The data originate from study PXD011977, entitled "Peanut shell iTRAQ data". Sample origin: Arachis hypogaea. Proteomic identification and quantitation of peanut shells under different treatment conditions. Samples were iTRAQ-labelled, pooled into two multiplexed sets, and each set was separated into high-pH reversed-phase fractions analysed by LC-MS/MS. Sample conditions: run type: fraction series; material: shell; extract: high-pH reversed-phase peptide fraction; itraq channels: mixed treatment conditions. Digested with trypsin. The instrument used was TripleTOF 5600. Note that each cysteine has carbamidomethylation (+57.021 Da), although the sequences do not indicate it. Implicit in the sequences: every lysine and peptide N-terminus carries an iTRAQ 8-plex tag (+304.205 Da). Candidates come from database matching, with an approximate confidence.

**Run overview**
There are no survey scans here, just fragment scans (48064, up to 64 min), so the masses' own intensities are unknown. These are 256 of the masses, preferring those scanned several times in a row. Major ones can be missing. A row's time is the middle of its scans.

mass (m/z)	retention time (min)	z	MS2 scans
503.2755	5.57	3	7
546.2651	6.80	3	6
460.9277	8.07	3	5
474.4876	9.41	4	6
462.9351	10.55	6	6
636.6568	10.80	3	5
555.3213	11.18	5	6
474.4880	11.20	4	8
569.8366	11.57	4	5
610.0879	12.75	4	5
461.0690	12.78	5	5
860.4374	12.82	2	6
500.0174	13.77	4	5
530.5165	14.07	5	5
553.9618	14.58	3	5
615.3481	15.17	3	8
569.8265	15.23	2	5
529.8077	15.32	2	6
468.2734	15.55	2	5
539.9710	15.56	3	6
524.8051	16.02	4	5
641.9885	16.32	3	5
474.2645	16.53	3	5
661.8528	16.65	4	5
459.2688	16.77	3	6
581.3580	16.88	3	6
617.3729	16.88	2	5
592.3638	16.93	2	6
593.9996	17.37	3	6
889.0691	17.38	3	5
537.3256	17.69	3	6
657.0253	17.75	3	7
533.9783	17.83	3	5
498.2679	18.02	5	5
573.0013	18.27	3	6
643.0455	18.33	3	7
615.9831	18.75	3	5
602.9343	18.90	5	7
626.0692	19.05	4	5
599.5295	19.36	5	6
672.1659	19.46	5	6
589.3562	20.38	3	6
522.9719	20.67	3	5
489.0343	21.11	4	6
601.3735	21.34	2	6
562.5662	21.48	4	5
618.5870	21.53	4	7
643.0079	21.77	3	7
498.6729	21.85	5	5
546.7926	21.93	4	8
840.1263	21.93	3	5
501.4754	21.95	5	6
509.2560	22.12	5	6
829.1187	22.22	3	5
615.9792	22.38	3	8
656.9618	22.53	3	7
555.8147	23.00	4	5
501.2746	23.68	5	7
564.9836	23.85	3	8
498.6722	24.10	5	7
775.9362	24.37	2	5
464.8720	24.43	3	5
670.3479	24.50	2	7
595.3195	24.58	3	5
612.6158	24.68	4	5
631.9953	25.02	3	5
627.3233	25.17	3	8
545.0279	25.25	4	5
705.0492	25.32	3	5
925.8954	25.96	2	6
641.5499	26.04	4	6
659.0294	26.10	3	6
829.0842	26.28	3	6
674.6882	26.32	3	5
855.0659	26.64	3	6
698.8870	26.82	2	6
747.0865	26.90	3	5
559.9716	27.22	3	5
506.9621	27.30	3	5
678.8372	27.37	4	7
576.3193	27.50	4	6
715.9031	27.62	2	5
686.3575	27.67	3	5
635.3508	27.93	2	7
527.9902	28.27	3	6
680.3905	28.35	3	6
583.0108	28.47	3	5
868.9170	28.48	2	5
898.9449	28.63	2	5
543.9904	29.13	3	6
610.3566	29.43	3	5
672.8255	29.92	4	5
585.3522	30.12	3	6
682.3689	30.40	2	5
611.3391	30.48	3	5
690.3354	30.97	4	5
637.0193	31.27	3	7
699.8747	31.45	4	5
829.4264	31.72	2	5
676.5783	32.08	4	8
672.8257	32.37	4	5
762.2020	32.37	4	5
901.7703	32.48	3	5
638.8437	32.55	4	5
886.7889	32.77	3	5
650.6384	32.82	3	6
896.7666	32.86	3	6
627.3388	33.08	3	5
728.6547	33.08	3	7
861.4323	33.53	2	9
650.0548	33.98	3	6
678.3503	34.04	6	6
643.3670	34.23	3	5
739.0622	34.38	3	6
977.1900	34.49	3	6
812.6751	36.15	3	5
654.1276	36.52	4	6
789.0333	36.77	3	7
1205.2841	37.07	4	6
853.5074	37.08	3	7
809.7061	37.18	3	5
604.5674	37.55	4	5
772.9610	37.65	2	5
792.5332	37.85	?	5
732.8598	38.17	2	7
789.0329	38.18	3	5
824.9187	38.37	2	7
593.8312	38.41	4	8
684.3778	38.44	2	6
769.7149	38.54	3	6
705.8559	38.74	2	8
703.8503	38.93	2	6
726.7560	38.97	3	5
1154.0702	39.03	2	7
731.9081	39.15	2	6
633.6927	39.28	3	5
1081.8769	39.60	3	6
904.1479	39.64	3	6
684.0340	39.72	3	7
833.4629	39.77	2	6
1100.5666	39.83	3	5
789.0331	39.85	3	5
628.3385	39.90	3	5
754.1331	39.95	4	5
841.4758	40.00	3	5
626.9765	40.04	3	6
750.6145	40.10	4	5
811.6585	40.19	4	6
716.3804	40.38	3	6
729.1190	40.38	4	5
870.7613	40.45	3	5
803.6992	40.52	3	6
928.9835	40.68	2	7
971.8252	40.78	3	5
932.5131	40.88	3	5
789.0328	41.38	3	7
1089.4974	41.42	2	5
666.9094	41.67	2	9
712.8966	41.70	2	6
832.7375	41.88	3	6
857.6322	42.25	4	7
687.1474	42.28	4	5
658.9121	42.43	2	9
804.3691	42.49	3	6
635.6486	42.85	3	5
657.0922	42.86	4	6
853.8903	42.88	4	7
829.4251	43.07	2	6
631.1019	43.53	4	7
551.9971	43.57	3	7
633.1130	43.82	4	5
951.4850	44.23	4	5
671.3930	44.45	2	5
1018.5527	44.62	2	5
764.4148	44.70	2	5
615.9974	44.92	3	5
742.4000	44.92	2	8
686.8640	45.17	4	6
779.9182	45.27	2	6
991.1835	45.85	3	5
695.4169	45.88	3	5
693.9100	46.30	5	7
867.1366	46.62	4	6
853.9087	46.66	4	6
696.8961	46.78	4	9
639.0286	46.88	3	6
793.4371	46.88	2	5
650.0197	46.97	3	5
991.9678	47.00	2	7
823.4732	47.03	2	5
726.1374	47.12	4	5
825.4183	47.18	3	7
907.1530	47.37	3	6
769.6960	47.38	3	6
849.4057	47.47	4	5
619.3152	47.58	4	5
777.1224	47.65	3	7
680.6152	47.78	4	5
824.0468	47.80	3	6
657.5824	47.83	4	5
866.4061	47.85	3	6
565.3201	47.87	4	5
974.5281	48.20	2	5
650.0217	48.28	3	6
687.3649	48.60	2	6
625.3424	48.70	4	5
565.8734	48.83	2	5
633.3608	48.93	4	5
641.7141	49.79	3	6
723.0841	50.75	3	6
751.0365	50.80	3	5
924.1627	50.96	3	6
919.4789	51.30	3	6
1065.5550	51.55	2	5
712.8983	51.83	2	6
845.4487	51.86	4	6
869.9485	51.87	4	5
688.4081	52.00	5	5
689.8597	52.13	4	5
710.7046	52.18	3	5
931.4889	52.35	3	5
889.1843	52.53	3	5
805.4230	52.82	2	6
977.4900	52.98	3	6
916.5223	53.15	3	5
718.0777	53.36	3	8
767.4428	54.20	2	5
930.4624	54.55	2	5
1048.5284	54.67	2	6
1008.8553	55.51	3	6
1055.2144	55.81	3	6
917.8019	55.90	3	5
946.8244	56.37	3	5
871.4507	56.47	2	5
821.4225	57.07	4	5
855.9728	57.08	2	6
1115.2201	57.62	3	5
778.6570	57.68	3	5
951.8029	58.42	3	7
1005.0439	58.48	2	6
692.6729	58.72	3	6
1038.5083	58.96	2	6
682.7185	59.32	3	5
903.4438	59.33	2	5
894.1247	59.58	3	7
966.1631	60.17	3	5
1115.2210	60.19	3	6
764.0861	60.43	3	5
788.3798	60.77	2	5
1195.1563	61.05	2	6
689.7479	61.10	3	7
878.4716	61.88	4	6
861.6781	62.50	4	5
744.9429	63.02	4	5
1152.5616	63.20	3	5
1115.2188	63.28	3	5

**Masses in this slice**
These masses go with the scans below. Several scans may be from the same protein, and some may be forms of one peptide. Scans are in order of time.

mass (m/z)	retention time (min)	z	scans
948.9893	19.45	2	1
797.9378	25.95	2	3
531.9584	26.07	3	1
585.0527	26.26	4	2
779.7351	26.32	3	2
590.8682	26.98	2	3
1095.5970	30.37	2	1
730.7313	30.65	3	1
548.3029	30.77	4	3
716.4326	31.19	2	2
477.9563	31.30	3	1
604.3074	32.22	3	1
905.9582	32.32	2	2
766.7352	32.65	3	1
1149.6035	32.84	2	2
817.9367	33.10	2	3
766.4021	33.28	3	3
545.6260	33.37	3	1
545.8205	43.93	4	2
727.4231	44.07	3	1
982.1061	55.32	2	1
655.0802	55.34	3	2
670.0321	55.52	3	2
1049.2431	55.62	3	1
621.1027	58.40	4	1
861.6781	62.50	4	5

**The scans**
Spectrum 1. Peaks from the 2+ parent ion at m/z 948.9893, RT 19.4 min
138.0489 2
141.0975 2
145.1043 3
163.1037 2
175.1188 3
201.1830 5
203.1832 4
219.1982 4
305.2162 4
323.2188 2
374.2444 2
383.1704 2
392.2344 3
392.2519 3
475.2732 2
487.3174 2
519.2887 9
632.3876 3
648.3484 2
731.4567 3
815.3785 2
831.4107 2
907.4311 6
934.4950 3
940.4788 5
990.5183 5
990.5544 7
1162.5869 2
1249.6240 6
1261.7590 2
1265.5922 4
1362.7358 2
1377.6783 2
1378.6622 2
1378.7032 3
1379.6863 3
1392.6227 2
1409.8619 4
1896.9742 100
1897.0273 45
Possible peptides:
1. SQQSGDMQVIGSLSR: secure, 99%
From: TBC1 domain family member 9B (Ahy_B09g099491, A0A444XU18)
Peak annotations: 175.1188 is y1; 392.2519 is b1; 519.2887 is y5; 907.4311 is b6; 940.4788 is prec-NH3++; 990.5544 is y9; 1162.5869 is y11; 1249.6240 is y12; 1265.5922 is b9; 1377.6783 is y13; 1378.7032 is b10; 1896.9742 is prec

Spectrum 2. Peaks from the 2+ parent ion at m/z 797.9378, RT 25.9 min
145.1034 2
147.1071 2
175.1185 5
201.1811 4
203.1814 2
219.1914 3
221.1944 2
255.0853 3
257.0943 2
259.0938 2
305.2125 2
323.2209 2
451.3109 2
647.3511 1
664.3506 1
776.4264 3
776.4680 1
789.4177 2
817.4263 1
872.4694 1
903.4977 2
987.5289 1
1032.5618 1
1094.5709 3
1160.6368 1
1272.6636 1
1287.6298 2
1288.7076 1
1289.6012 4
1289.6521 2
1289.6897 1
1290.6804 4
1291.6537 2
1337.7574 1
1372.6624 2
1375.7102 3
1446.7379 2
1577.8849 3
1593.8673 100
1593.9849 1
Possible peptides:
1. EQEGSLPNFLR selected as M+1: uncertain, 40%
From: Rieske domain-containing protein (Ahy_B10g104637, A0A444X626), if the peptide is right
Peak annotations: 175.1185 is y1; 305.2125 is cleaved tag; 903.4977 is y8; 1032.5618 is y9; 1289.6521 is b9-NH3

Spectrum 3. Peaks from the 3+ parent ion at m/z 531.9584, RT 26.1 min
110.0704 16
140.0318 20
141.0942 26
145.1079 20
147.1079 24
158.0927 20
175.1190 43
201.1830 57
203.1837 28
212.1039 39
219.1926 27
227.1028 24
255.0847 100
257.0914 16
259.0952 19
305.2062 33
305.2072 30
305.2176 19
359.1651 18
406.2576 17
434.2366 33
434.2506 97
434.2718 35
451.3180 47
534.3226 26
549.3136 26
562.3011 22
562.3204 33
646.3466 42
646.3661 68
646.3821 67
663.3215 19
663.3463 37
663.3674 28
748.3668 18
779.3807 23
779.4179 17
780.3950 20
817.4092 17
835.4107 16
Possible peptides:
1. EQEGSLPNFLR: secure, 99%
From: Rieske domain-containing protein (Ahy_B10g104637, A0A444X626)
Peak annotations: 158.0927 is y1-NH3; 175.1190 is y1; 406.2576 is a1; 434.2506 is b1; 534.3226 is a2; 549.3136 is y4; 562.3204 is b2; 646.3661 is y5; 663.3674 is a3; 748.3668 is b4; 817.4092 is b5-H2O; 835.4107 is b5

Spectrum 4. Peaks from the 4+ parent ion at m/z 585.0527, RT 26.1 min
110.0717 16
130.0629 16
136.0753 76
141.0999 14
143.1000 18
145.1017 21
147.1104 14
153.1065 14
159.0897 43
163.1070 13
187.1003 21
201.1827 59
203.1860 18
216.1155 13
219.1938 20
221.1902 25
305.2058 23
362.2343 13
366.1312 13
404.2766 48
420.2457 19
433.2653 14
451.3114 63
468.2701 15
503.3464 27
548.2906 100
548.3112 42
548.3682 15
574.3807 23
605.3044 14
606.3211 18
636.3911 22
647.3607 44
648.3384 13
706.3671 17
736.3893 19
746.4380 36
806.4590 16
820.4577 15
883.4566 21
Possible peptides:
1. GADVVYSDVWASM(ox)GQK: probable, 90%
From: ornithine carbamoyltransferase (Ahy_B06g086135, A0A444YWV9)
Peak annotations: 136.0753 is imm. Y; 159.0897 is imm. W; 362.2343 is b1; 433.2653 is b2; 451.3114 is y1; 548.2906 is b3; 605.3044 is y8-NH3++; 636.3911 is y3; 647.3607 is b4; 746.4380 is b5; 806.4590 is y5-CH4SO

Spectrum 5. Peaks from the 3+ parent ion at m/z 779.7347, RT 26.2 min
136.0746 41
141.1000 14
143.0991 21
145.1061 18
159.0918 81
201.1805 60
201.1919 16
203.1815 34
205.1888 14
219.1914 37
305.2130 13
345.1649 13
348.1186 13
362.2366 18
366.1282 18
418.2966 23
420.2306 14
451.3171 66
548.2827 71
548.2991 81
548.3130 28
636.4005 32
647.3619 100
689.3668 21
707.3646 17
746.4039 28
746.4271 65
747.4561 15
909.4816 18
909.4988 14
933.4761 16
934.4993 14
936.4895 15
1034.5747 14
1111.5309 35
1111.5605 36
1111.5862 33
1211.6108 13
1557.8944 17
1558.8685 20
Same neutral mass as scan 4, at another charge and at about the same time. Shared peaks include that scan's b1, b3, b4, b5, y1 and y3.
Possible peptides:
1. GADVVYSDVWASM(ox)GQK: secure, 99%
From: ornithine carbamoyltransferase (Ahy_B06g086135, A0A444YWV9)
Peak annotations: 136.0746 is imm. Y; 159.0918 is imm. W; 305.2130 is cleaved tag; 348.1186 is int YSD-H2O; 362.2366 is b1; 366.1282 is int YSD; 451.3171 is y1; 548.2991 is b3; 636.4005 is y3; 647.3619 is b4; 746.4271 is b5; 909.4988 is b6; 1111.5605 is b8

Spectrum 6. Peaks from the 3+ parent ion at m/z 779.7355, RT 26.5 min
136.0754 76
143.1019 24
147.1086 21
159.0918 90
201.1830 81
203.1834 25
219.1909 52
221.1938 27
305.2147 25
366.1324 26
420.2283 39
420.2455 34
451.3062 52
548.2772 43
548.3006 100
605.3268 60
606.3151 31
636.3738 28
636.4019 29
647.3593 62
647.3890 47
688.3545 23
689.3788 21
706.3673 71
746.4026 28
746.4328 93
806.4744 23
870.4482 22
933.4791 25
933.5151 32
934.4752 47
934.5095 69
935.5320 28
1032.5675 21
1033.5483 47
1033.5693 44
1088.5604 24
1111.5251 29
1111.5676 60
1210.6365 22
Same precursor as scan 5 and at about the same time. Shared peaks include scan 5's b3, b4, b5, b8 and y3.
Possible peptides:
1. GADVVYSDVWASM(ox)GQK: probable, 90%
From: ornithine carbamoyltransferase (Ahy_B06g086135, A0A444YWV9)
Peak annotations: 136.0754 is imm. Y; 159.0918 is imm. W; 305.2147 is cleaved tag; 366.1324 is int YSD; 548.3006 is b3; 605.3268 is y8-NH3++; 636.4019 is y3; 647.3593 is b4; 746.4328 is b5; 806.4744 is y5-CH4SO; 1111.5676 is b8; 1210.6365 is b9

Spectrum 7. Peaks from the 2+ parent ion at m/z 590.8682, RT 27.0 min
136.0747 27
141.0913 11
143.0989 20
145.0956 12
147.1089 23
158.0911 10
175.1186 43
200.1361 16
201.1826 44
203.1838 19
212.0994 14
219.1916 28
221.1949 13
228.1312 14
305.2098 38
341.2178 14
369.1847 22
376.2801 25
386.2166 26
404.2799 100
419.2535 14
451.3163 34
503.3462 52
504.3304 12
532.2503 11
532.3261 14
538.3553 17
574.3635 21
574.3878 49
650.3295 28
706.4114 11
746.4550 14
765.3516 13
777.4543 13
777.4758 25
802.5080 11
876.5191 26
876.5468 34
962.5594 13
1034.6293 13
Possible peptides:
1. VATVAFLR: probable, 90%
From: Protein-lysine N-methyltransferase Ahy_B04g071885 (Ahy_B04g071885, A0A444ZLW1)
Peak annotations: 158.0911 is y1-NH3; 175.1186 is y1; 305.2098 is cleaved tag; 376.2801 is a1; 404.2799 is b1; 706.4114 is y6; 777.4543 is y7

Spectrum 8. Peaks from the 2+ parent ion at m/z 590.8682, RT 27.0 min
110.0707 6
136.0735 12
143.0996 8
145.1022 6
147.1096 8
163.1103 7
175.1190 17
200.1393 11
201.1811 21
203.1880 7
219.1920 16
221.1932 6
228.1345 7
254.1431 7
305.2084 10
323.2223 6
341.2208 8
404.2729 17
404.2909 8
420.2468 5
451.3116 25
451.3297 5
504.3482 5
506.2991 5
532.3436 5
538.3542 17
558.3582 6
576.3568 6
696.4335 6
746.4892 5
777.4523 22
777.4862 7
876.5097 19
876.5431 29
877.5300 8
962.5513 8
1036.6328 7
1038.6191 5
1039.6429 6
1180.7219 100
Possible peptides:
1. VATVAFLR: probable, 90%
From: Protein-lysine N-methyltransferase Ahy_B04g071885 (Ahy_B04g071885, A0A444ZLW1)
Peak annotations: 175.1190 is y1; 506.2991 is y4; 558.3582 is b3-H2O; 576.3568 is b3; 777.4523 is y7

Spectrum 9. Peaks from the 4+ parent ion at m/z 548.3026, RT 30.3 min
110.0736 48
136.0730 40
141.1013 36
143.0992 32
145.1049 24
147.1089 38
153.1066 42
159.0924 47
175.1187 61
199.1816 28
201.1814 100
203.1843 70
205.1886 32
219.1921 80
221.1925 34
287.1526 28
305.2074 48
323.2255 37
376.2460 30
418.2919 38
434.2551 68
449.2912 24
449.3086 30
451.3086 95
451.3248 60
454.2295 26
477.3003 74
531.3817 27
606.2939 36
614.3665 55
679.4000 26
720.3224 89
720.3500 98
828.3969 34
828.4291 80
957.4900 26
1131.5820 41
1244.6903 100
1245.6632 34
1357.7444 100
Possible peptides:
1. EDGNILLFRPEENALR: secure, 99%
From: Branched-chain-amino-acid aminotransferase (Ahy_B05g079749, A0A444ZAT6)
Peak annotations: 175.1187 is y1; 434.2551 is b1; 606.2939 is b3; 720.3500 is b4; 828.4291 is y7; 1131.5820 is y9; 1244.6903 is y10; 1357.7444 is y11

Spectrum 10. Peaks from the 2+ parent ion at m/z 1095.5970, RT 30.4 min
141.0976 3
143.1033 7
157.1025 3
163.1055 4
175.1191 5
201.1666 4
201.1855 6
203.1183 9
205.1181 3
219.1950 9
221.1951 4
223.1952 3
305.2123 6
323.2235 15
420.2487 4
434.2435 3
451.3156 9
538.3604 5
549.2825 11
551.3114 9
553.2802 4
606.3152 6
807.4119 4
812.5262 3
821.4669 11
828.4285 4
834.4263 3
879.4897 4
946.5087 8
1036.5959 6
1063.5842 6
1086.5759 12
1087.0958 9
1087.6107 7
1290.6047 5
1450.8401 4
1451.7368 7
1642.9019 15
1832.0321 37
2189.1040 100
Possible peptides:
1. EDGNILLFRPEENALR: probable, 90%
From: Branched-chain-amino-acid aminotransferase (Ahy_B05g079749, A0A444ZAT6)
Peak annotations: 175.1191 is y1; 305.2123 is cleaved tag; 549.2825 is b2; 606.3152 is b3; 821.4669 is y14++; 828.4285 is y7; 946.5087 is b6; 1086.5759 is prec-H2O++; 1087.0958 is prec-NH3++

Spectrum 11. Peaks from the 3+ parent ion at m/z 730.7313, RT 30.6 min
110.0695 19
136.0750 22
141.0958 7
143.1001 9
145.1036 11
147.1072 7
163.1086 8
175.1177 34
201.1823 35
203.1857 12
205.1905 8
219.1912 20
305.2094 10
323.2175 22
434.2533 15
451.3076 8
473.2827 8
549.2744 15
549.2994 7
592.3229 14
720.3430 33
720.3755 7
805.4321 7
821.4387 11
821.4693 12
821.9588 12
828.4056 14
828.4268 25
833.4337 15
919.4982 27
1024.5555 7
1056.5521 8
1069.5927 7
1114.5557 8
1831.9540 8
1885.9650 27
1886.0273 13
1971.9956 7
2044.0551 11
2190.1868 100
The same neutral mass as scan 10, at another charge and at about the same time. Shared peaks include that scan's b2, y1, y7 and y14++.
Possible peptides:
1. EDGNILLFRPEENALR: secure, 99%
From: Branched-chain-amino-acid aminotransferase (Ahy_B05g079749, A0A444ZAT6)
Peak annotations: 175.1177 is y1; 434.2533 is b1; 473.2827 is y4; 549.2744 is b2; 720.3430 is b4; 805.4321 is a5; 821.4693 is y14++; 828.4268 is y7; 833.4337 is b5; 1114.5557 is y9-NH3; 1831.9540 is b13; 1885.9650 is b14-NH3; 2190.1868 is prec

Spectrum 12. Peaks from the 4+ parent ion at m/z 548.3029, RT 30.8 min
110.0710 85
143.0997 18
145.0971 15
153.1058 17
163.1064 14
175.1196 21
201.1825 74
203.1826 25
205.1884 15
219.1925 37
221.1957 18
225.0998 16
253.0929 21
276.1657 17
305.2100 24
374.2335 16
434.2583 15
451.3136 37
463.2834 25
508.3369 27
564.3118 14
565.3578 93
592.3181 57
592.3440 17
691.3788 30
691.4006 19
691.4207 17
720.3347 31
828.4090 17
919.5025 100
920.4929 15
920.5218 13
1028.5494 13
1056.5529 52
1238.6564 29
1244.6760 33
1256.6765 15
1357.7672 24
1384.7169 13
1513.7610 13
The same precursor as scan 9 and at about the same time. Shared peaks include scan 9's b1, b4, y1, y10 and y11.
Possible peptides:
1. EDGNILLFRPEENALR: probable, 90%
From: Branched-chain-amino-acid aminotransferase (Ahy_B05g079749, A0A444ZAT6)
Peak annotations: 175.1196 is y1; 434.2583 is b1; 720.3347 is b4; 828.4090 is y7; 1244.6760 is y10; 1357.7672 is y11

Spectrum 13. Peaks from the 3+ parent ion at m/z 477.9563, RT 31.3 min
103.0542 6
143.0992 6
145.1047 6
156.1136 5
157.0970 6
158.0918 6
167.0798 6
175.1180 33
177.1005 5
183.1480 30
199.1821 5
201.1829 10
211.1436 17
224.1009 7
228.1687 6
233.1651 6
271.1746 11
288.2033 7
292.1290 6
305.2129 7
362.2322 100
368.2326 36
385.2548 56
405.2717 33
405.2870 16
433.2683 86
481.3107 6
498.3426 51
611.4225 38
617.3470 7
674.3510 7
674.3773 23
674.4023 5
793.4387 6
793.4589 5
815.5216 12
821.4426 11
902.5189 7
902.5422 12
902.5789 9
Possible peptides:
1. GAPSGFILPIR: secure, 99%
From: Formate--tetrahydrofolate ligase (Ahy_B09g099514, A0A444XUW9)
Peak annotations: 158.0918 is y1-NH3; 175.1180 is y1; 183.1480 is int LP-CO; 211.1436 is int LP; 271.1746 is y2-NH3; 288.2033 is y2; 292.1290 is int SGF; 305.2129 is cleaved tag; 362.2322 is b1; 368.2326 is y3-NH3; 385.2548 is y3; 405.2717 is a2; 433.2683 is b2; 481.3107 is y4-NH3; 498.3426 is y4; 611.4225 is y5; 617.3470 is b4; 674.3773 is b5; 815.5216 is y7; 821.4426 is b6; 902.5422 is y8

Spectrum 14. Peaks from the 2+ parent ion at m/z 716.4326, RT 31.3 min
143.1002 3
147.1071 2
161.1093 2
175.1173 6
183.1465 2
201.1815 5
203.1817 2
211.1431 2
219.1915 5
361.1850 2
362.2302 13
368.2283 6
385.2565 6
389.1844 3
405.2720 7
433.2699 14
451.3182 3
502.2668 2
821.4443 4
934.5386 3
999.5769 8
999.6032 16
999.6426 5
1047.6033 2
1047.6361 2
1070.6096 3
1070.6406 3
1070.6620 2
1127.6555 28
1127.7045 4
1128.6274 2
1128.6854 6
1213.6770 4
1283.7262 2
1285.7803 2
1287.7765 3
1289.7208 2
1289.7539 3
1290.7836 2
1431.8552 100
Same neutral mass as scan 13, at another charge and at about the same time. Shared peaks include scan 13's b1, b2, b6, y1 and y3.
Possible peptides:
1. GAPSGFILPIR: secure, 99%
From: Formate--tetrahydrofolate ligase (Ahy_B09g099514, A0A444XUW9)
Peak annotations: 175.1173 is y1; 362.2302 is b1; 368.2283 is y3-NH3; 385.2565 is y3; 389.1844 is int PSGF; 405.2720 is a2; 433.2699 is b2; 502.2668 is int PSGFI; 821.4443 is b6; 934.5386 is b7; 999.6032 is y9; 1047.6033 is b8; 1070.6406 is y10; 1431.8552 is prec

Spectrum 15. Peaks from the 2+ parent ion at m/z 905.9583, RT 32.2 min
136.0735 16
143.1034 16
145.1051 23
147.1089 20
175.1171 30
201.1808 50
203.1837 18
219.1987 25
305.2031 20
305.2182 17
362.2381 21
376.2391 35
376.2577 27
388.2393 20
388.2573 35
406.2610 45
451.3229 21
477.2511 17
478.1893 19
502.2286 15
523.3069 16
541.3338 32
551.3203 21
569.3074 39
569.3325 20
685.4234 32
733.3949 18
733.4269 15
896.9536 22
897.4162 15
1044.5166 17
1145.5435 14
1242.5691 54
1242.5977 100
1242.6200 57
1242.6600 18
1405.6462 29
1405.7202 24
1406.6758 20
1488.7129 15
Possible peptides:
1. TYPTFMFGGSVGSR: probable, 90%
From: Protein-lysine N-methyltransferase Ahy_B04g071885 (Ahy_B04g071885, A0A444ZLW1)
Peak annotations: 136.0735 is imm. Y; 175.1171 is y1; 406.2610 is b1; 541.3338 is a2; 551.3203 is b2-H2O; 569.3325 is b2; 896.9536 is prec-H2O++; 897.4162 is y9; 1145.5435 is y11; 1242.5977 is y12; 1405.6462 is y13

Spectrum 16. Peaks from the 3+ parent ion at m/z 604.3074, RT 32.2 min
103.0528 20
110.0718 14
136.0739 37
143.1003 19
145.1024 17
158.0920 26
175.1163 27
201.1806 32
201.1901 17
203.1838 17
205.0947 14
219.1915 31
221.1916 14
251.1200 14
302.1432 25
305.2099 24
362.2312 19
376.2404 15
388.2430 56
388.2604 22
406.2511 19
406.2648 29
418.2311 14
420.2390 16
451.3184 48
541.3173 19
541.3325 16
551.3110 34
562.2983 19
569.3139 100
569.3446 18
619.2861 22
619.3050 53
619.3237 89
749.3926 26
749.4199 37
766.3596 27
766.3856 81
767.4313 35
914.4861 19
Possible peptides:
1. TYPTFMFGGSVGSR: secure, 99%
From: Protein-lysine N-methyltransferase Ahy_B04g071885 (Ahy_B04g071885, A0A444ZLW1)
Peak annotations: 136.0739 is imm. Y; 158.0920 is y1-NH3; 175.1163 is y1; 302.1432 is y3-NH3; 406.2648 is b1; 541.3325 is a2; 551.3110 is b2-H2O; 562.2983 is y6; 569.3139 is b2; 619.3237 is y7; 749.4199 is b4-H2O; 766.3856 is y8; 767.4313 is b4; 914.4861 is b5

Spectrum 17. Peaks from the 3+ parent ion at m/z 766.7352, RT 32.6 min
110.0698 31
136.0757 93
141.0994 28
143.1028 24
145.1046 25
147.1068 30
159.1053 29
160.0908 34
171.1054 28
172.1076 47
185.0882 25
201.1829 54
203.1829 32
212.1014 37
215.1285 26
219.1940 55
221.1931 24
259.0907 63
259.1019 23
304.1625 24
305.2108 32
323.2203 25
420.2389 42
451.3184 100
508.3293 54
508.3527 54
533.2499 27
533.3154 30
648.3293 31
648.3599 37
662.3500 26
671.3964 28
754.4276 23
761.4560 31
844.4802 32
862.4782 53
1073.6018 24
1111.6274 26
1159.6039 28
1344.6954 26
Possible peptides:
1. DLN(deam)LTPNYYDLYGK: favoured, 65%
From: a variant or close relative of Formate--tetrahydrofolate ligase (Ahy_B09g099514, A0A444XUW9), if the peptide is right
Peak annotations: 136.0757 is imm. Y; 305.2108 is cleaved tag; 420.2389 is b1; 451.3184 is y1; 533.3154 is b2; 648.3599 is b3; 671.3964 is y3; 844.4802 is b5-H2O; 862.4782 is b5

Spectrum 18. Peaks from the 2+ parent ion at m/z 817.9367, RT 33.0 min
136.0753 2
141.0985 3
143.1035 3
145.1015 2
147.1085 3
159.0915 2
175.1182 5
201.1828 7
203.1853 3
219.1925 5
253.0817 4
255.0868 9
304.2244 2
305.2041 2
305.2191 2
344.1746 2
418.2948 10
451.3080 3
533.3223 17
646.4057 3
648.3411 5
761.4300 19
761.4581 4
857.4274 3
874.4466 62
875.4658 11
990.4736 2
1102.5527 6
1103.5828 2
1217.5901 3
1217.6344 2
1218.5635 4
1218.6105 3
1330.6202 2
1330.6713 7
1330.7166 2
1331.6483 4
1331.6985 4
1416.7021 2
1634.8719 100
Possible peptides:
1. LDIDPESVTWR: secure, 99%
From: Formate--tetrahydrofolate ligase (Ahy_B09g099514, A0A444XUW9)
Peak annotations: 159.0915 is imm. W; 175.1182 is y1; 344.1746 is y2-NH3; 418.2948 is b1; 533.3223 is b2; 646.4057 is b3; 648.3411 is y5; 761.4300 is b4; 857.4274 is y7-NH3; 874.4466 is y7; 1102.5527 is y9; 1217.5901 is y10; 1634.8719 is prec

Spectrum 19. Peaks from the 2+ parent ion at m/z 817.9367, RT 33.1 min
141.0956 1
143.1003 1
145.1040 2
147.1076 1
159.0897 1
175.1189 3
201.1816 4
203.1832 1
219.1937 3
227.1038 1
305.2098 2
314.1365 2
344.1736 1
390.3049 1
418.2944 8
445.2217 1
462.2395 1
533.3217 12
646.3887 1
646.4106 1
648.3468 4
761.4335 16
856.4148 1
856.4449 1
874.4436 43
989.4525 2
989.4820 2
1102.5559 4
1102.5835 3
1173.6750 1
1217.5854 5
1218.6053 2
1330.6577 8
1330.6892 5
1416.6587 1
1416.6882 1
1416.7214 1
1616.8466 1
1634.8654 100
Same precursor as scan 18 and at about the same time. The peaks in common include scan 18's b2, b3, b4, y1, y5, y7, y9 and y10.
Possible peptides:
1. LDIDPESVTWR: secure, 99%
From: Formate--tetrahydrofolate ligase (Ahy_B09g099514, A0A444XUW9)
Peak annotations: 159.0897 is imm. W; 175.1189 is y1; 227.1038 is int PE; 314.1365 is int PES; 344.1736 is y2-NH3; 390.3049 is a1; 418.2944 is b1; 445.2217 is y3-NH3; 462.2395 is y3; 533.3217 is b2; 646.4106 is b3; 648.3468 is y5; 761.4335 is b4; 856.4449 is y7-H2O; 874.4436 is y7; 989.4820 is y8; 1102.5559 is y9; 1217.5854 is y10; 1634.8654 is prec

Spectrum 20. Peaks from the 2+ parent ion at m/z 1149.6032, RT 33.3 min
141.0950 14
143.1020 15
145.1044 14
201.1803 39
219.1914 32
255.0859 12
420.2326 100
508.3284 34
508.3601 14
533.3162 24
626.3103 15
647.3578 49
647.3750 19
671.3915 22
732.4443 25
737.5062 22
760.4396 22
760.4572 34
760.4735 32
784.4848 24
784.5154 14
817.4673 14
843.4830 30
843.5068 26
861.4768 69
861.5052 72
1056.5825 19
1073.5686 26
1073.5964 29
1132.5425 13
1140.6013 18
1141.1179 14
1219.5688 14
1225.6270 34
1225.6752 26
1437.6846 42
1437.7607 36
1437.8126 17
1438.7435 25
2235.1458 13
Possible peptides:
1. DLNLTPN(deam)YYDLYGK: probable, 90%
From: a variant or close relative of Formate--tetrahydrofolate ligase (Ahy_B09g099514, A0A444XUW9)
Peak annotations: 420.2326 is b1; 508.3284 is y2; 533.3162 is b2; 647.3750 is b3; 671.3915 is y3; 732.4443 is a4; 760.4572 is b4; 784.4848 is y4; 843.4830 is b5-H2O; 861.5052 is b5; 1073.5686 is b7; 1140.6013 is prec-H2O++; 1141.1179 is prec-NH3++; 1225.6270 is y7; 1437.6846 is y9

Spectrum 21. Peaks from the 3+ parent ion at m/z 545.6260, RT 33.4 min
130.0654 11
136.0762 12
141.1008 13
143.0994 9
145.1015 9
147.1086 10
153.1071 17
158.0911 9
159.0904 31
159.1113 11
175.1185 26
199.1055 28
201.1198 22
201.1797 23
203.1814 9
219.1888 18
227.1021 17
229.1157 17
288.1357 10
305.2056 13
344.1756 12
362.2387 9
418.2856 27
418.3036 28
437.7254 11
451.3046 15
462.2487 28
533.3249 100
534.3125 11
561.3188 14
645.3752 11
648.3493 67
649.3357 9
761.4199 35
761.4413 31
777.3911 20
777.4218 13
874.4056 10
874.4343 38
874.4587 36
Same neutral mass as scan 18, in a different charge state and at about the same time. Shared peaks include that scan's b1, b2, b4, y1, y5 and y7.
Possible peptides:
1. LDIDPESVTWR: secure, 99%
From: Formate--tetrahydrofolate ligase (Ahy_B09g099514, A0A444XUW9)
Peak annotations: 158.0911 is y1-NH3; 159.0904 is imm. W; 175.1185 is y1; 227.1021 is int PE; 288.1357 is int TW; 344.1756 is y2-NH3; 418.3036 is b1; 437.7254 is y7++; 462.2487 is y3; 533.3249 is b2; 561.3188 is y4; 648.3493 is y5; 761.4413 is b4; 777.3911 is y6; 874.4343 is y7

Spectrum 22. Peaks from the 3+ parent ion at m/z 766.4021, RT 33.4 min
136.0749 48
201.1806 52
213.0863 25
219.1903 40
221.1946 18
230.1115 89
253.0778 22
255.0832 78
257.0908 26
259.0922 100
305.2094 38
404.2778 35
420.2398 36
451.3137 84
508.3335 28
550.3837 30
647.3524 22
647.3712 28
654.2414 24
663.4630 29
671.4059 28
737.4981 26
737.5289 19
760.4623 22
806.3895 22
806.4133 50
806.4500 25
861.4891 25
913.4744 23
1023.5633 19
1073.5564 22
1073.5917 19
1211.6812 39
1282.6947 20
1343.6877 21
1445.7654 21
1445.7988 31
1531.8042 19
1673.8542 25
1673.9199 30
Against scan 20, the neutral mass is about 1.01 Da lighter. The peaks in common include scan 20's b1, b3, b4, b5, y2 and y3.
Possible peptides:
1. DLNLTPNYYDLYGK: probable, 90%
From: a variant or close relative of Formate--tetrahydrofolate ligase (Ahy_B09g099514, A0A444XUW9)
Peak annotations: 136.0749 is imm. Y; 420.2398 is b1; 451.3137 is y1; 508.3335 is y2; 647.3712 is b3; 671.4059 is y3; 760.4623 is b4; 861.4891 is b5

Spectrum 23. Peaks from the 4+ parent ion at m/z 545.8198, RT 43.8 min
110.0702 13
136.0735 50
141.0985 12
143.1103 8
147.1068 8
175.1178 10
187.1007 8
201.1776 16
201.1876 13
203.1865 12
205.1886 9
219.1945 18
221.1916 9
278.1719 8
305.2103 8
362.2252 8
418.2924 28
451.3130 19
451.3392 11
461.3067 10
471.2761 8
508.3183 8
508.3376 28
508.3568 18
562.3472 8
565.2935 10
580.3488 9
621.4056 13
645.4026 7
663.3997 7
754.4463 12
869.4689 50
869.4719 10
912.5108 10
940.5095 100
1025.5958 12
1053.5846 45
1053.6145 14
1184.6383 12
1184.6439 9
Possible peptides:
1. LHAQN(deam)AIMLYVLGK: probable, 95%
From: ornithine carbamoyltransferase (Ahy_B06g086135, A0A444YWV9)
Peak annotations: 110.0702 is imm. H; 136.0735 is imm. Y; 305.2103 is cleaved tag; 418.2924 is b1; 451.3130 is y1; 508.3376 is y2; 754.4463 is b4; 869.4719 is b5; 912.5108 is a6; 940.5095 is b6; 1025.5958 is a7; 1053.5846 is b7; 1184.6383 is b8

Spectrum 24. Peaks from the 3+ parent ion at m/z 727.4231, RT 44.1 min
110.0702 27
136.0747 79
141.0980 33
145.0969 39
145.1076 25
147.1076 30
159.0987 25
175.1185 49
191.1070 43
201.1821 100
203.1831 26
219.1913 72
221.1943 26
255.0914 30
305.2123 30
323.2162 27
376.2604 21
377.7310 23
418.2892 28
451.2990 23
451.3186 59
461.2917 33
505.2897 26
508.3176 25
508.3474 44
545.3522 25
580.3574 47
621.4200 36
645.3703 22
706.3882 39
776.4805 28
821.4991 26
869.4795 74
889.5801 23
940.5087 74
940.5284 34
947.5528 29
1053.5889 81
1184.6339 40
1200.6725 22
The same neutral mass as scan 23, at another charge and at about the same time. Recurring here: that scan's b1, b5, b6, b7, b8, y1 and y2.
Possible peptides:
1. LHAQN(deam)AIMLYVLGK: probable, 95%
From: ornithine carbamoyltransferase (Ahy_B06g086135, A0A444YWV9)
Peak annotations: 110.0702 is imm. H; 136.0747 is imm. Y; 305.2123 is cleaved tag; 377.7310 is b4++; 418.2892 is b1; 451.3186 is y1; 508.3474 is y2; 621.4200 is y3; 869.4795 is b5; 940.5087 is b6; 1053.5889 is b7; 1184.6339 is b8

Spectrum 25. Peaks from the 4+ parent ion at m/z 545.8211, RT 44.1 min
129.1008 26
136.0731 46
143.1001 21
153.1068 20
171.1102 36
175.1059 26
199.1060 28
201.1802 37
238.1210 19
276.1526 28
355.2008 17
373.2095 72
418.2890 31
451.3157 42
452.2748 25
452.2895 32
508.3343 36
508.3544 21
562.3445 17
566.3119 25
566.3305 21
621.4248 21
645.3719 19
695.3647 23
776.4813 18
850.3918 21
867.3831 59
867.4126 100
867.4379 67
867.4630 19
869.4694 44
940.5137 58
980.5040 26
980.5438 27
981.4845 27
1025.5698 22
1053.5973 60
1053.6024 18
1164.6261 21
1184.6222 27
Same precursor as scan 23 and at about the same time. The peaks in common include scan 23's b1, b5, b6, b7, b8, y1 and y2.
Possible peptides:
1. LHAQN(deam)AIMLYVLGK: favoured, 75%
2. LHAQ(deam)NAIMLYVLGK: outside chance, 20%
Same sequence; the site is what is uncertain.
From: ornithine carbamoyltransferase (Ahy_B06g086135, A0A444YWV9)
Peak annotations for the first candidate: 136.0731 is imm. Y; 418.2890 is b1; 451.3157 is y1; 508.3343 is y2; 621.4248 is y3; 869.4694 is b5; 940.5137 is b6; 1053.5973 is b7; 1184.6222 is b8

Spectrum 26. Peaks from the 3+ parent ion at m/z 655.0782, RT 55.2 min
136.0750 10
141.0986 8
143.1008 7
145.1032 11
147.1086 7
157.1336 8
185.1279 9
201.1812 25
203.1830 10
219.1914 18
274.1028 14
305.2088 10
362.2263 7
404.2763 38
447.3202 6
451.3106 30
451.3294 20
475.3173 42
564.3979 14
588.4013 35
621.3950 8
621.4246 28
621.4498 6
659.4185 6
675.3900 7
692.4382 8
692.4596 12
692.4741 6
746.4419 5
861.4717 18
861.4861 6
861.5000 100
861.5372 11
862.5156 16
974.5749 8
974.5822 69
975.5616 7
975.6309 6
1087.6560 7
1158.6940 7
Possible peptides:
1. VALTGDIIALAGLK: secure, 99%
From: Elongation factor G, chloroplastic (Ahy_B01g053859, A0A445ASQ8)
Peak annotations: 157.1336 is int AL-CO; 185.1279 is int AL; 274.1028 is int TGD; 404.2763 is b1; 447.3202 is a2; 451.3106 is y1; 475.3173 is b2; 564.3979 is y2; 588.4013 is b3; 621.4246 is y3; 692.4596 is y4; 861.5000 is b6; 974.5822 is b7; 1087.6560 is b8; 1158.6940 is b9

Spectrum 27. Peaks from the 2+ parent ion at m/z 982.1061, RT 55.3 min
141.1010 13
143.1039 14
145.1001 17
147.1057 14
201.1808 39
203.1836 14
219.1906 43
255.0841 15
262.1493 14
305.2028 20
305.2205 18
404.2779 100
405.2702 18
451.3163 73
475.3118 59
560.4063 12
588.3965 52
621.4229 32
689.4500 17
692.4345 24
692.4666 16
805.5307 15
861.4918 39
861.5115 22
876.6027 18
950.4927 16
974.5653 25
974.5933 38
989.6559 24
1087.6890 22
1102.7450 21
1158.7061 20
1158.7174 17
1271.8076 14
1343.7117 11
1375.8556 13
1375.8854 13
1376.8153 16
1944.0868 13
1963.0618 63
The same neutral mass as scan 26, at another charge and at about the same time. Recurring here: that scan's b2, b3, b6, b7, b9, y1, y3 and y4.
Possible peptides:
1. VALTGDIIALAGLK: probable, 90%
From: Elongation factor G, chloroplastic (Ahy_B01g053859, A0A445ASQ8)
Peak annotations: 404.2779 is b1; 451.3163 is y1; 475.3118 is b2; 560.4063 is a3; 588.3965 is b3; 621.4229 is y3; 689.4500 is b4; 692.4666 is y4; 805.5307 is y5; 861.4918 is b6; 974.5933 is b7; 989.6559 is y7; 1102.7450 is y8; 1158.7061 is b9; 1271.8076 is b10; 1375.8556 is y11

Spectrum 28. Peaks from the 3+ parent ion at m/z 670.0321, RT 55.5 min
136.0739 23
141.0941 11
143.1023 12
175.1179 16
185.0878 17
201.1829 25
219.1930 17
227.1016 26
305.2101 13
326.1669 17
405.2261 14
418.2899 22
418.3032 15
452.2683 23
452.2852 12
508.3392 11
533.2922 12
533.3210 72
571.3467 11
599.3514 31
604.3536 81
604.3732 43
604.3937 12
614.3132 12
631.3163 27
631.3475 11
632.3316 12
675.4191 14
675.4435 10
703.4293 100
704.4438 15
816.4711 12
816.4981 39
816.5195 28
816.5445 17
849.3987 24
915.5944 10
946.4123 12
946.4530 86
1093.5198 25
Possible peptides:
1. LDAVLVFPSMPEVMR: secure, 99%
From: magnesium chelatase (Ahy_B02g060283, A0A445AIA6)
Peak annotations: 175.1179 is y1; 227.1016 is int PE; 405.2261 is y3; 418.3032 is b1; 533.3210 is b2; 604.3536 is b3; 631.3163 is y5; 703.4293 is b4; 816.5195 is b5; 849.3987 is y7; 915.5944 is b6; 946.4530 is y8; 1093.5198 is y9

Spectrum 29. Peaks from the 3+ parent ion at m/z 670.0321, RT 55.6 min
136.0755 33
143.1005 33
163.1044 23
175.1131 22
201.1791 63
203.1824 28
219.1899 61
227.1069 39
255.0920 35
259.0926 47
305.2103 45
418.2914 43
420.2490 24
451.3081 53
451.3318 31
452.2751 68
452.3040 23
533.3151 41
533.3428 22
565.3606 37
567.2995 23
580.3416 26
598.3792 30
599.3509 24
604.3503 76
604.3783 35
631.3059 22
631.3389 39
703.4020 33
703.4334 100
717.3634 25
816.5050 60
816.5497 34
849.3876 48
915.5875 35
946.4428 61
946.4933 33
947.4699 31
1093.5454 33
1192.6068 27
Same precursor as scan 28 and at about the same time. Shared peaks include scan 28's b2, b3, b4, b5, b6, y5, y7 and y8.
Possible peptides:
1. LDAVLVFPSMPEVMR: secure, 99%
From: magnesium chelatase (Ahy_B02g060283, A0A445AIA6)
Peak annotations: 305.2103 is cleaved tag; 418.2914 is b1; 533.3151 is b2; 604.3503 is b3; 631.3059 is y5; 703.4334 is b4; 816.5050 is b5; 849.3876 is y7; 915.5875 is b6; 946.4428 is y8; 1192.6068 is y10

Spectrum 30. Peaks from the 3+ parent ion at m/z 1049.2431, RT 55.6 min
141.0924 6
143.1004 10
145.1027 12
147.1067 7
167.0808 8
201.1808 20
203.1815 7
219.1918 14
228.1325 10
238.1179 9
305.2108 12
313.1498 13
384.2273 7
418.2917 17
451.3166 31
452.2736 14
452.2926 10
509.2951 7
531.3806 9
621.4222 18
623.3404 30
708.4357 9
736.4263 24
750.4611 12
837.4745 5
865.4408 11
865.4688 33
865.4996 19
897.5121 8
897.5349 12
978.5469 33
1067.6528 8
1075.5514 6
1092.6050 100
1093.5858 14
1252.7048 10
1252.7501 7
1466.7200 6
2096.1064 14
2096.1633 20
Possible peptides:
1. FGNIELNPSAGVLNYGQGLFEGLK: secure, 99%
From: Branched-chain-amino-acid aminotransferase (Ahy_B05g079749, A0A444ZAT6)
Peak annotations: 228.1325 is int NI; 305.2108 is cleaved tag; 313.1498 is int PSAG; 451.3166 is y1; 452.2736 is b1; 509.2951 is b2; 621.4222 is y3; 623.3404 is b3; 708.4357 is a4; 736.4263 is b4; 750.4611 is y4; 837.4745 is a5; 865.4688 is b5; 897.5349 is y5; 978.5469 is b6; 1067.6528 is y7; 1075.5514 is b7-NH3; 1092.6050 is b7; 1252.7048 is y9

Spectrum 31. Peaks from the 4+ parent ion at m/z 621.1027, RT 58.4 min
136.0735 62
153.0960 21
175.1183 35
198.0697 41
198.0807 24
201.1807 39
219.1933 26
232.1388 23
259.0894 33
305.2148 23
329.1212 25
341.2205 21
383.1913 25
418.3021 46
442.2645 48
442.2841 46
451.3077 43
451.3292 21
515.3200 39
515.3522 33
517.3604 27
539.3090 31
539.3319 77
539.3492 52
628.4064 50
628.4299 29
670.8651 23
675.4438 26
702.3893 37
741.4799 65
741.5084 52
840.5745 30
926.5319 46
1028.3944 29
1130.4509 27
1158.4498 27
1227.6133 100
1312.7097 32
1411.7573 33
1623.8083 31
Possible peptides:
1. LVTGHNADDIAETVLLNILR: secure, 99%
From: tRNA(Ile)-lysidine/2-thiocytidine synthase N-terminal domain-containing protein (Ahy_A05g022019, A0A445CZ73)
Peak annotations: 175.1183 is y1; 305.2148 is cleaved tag; 341.2205 is int LLN; 418.3021 is b1; 515.3200 is y4; 517.3604 is b2; 628.4064 is y5; 670.8651 is b10++; 675.4438 is b4; 741.5084 is y6; 840.5745 is y7; 926.5319 is b6; 1227.6133 is b9; 1411.7573 is b11; 1623.8083 is b13-H2O

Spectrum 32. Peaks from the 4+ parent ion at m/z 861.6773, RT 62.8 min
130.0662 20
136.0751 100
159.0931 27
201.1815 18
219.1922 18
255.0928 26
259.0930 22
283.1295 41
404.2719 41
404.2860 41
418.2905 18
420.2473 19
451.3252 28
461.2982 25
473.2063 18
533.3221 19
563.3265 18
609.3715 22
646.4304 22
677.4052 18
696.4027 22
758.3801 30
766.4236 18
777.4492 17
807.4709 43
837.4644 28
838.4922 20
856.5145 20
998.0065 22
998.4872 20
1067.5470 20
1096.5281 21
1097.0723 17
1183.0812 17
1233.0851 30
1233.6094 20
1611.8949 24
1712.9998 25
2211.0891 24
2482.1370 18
Possible peptides:
1. IFSNASGSYSSNINLAVENSSWNDEK selected as M+2: outside chance, 10%
2. IFSNASGSYSSN(deam)INLAVENSSWNDEK selected as M+1: outside chance, 5%
3. IFSNASGSYSSNIN(deam)LAVENSSWNDEK selected as M+1: outside chance, 5%
4. IFSNASGSYSSNINLAVEN(deam)SSWNDEK selected as M+1: outside chance, 5%
A deamidated peptide is hard to tell from a heavier isotope of the unmodified one.
From: magnesium chelatase (Ahy_B02g060283, A0A445AIA6), if the peptide is right
Peak annotations for the first candidate: 136.0751 is imm. Y; 159.0931 is imm. W; 418.2905 is b1; 451.3252 is y1; 563.3265 is y2-NH3; 837.4644 is b5; 2211.0891 is y17

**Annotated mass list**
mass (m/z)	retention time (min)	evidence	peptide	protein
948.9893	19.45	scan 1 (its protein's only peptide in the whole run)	SQQSGDMQVIGSLSR	TBC1 domain family member 9B (A0A444XU18) (rests on one peptide)
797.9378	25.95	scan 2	EQEGSLPNFLR selected as M+1 (only a guess)	Rieske domain-containing protein (A0A444X626), if the peptide is right
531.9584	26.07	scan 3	EQEGSLPNFLR	Rieske domain-containing protein (A0A444X626)
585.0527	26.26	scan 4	GADVVYSDVWASM(ox)GQK	ornithine carbamoyltransferase (A0A444YWV9)
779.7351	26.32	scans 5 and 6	GADVVYSDVWASM(ox)GQK	ornithine carbamoyltransferase (A0A444YWV9)
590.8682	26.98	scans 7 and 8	VATVAFLR	Protein-lysine N-methyltransferase Ahy_B04g071885 (A0A444ZLW1)
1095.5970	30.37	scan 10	EDGNILLFRPEENALR	Branched-chain-amino-acid aminotransferase (A0A444ZAT6)
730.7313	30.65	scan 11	EDGNILLFRPEENALR	Branched-chain-amino-acid aminotransferase (A0A444ZAT6)
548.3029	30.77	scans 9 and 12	EDGNILLFRPEENALR	Branched-chain-amino-acid aminotransferase (A0A444ZAT6)
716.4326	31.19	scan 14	GAPSGFILPIR	Formate--tetrahydrofolate ligase (A0A444XUW9)
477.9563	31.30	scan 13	GAPSGFILPIR	Formate--tetrahydrofolate ligase (A0A444XUW9)
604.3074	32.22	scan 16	TYPTFMFGGSVGSR	Protein-lysine N-methyltransferase Ahy_B04g071885 (A0A444ZLW1)
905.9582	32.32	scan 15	TYPTFMFGGSVGSR	Protein-lysine N-methyltransferase Ahy_B04g071885 (A0A444ZLW1)
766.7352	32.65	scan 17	DLN(deam)LTPNYYDLYGK (uncertain)	a variant or close relative of Formate--tetrahydrofolate ligase (A0A444XUW9), if the peptide is right
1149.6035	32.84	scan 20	DLNLTPN(deam)YYDLYGK	a variant or close relative of Formate--tetrahydrofolate ligase (A0A444XUW9)
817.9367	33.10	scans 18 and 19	LDIDPESVTWR	Formate--tetrahydrofolate ligase (A0A444XUW9)
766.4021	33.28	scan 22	DLNLTPNYYDLYGK	a variant or close relative of Formate--tetrahydrofolate ligase (A0A444XUW9)
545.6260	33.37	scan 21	LDIDPESVTWR	Formate--tetrahydrofolate ligase (A0A444XUW9)
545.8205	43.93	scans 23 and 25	LHAQN(deam)AIMLYVLGK	ornithine carbamoyltransferase (A0A444YWV9)
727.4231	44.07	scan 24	LHAQN(deam)AIMLYVLGK	ornithine carbamoyltransferase (A0A444YWV9)
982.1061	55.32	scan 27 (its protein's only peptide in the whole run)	VALTGDIIALAGLK	Elongation factor G, chloroplastic (A0A445ASQ8) (rests on one peptide)
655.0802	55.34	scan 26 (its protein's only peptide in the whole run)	VALTGDIIALAGLK	Elongation factor G, chloroplastic (A0A445ASQ8) (rests on one peptide)
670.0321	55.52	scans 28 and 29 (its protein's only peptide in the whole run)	LDAVLVFPSMPEVMR	magnesium chelatase (A0A445AIA6) (rests on one peptide)
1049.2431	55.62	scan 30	FGNIELNPSAGVLNYGQGLFEGLK	Branched-chain-amino-acid aminotransferase (A0A444ZAT6)
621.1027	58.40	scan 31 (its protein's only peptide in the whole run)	LVTGHNADDIAETVLLNILR	tRNA(Ile)-lysidine/2-thiocytidine synthase N-terminal domain-containing protein (A0A445CZ73) (rests on one peptide)
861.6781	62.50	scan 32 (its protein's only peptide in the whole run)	IFSNASGSYSSNINLAVENSSWNDEK selected as M+2 (only a guess)	magnesium chelatase (A0A445AIA6), if the peptide is right (rests on one peptide)

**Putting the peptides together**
- Scans 4, 5, 6, 23, 24 and 25: 2 peptides of ornithine carbamoyltransferase (Ahy_B06g086135, A0A444YWV9). These scans cover residues 349-364 and 425-438 of its 714 residues.
- Scans 7, 8, 15 and 16: 2 peptides of Protein-lysine N-methyltransferase Ahy_B04g071885 (Ahy_B04g071885, A0A444ZLW1). These scans cover residues 347-368 of its 369 residues.
- Scans 9, 10, 11, 12 and 30: 2 peptides of Branched-chain-amino-acid aminotransferase (Ahy_B05g079749, A0A444ZAT6). These scans cover residues 122-145 and 150-165 of its 420 residues.
- Scans 13, 14, 18, 19, 20, 21 and 22: 3 peptides of Formate--tetrahydrofolate ligase (Ahy_B09g099514, A0A444XUW9) or of its close relatives. Scan 17 may belong here too.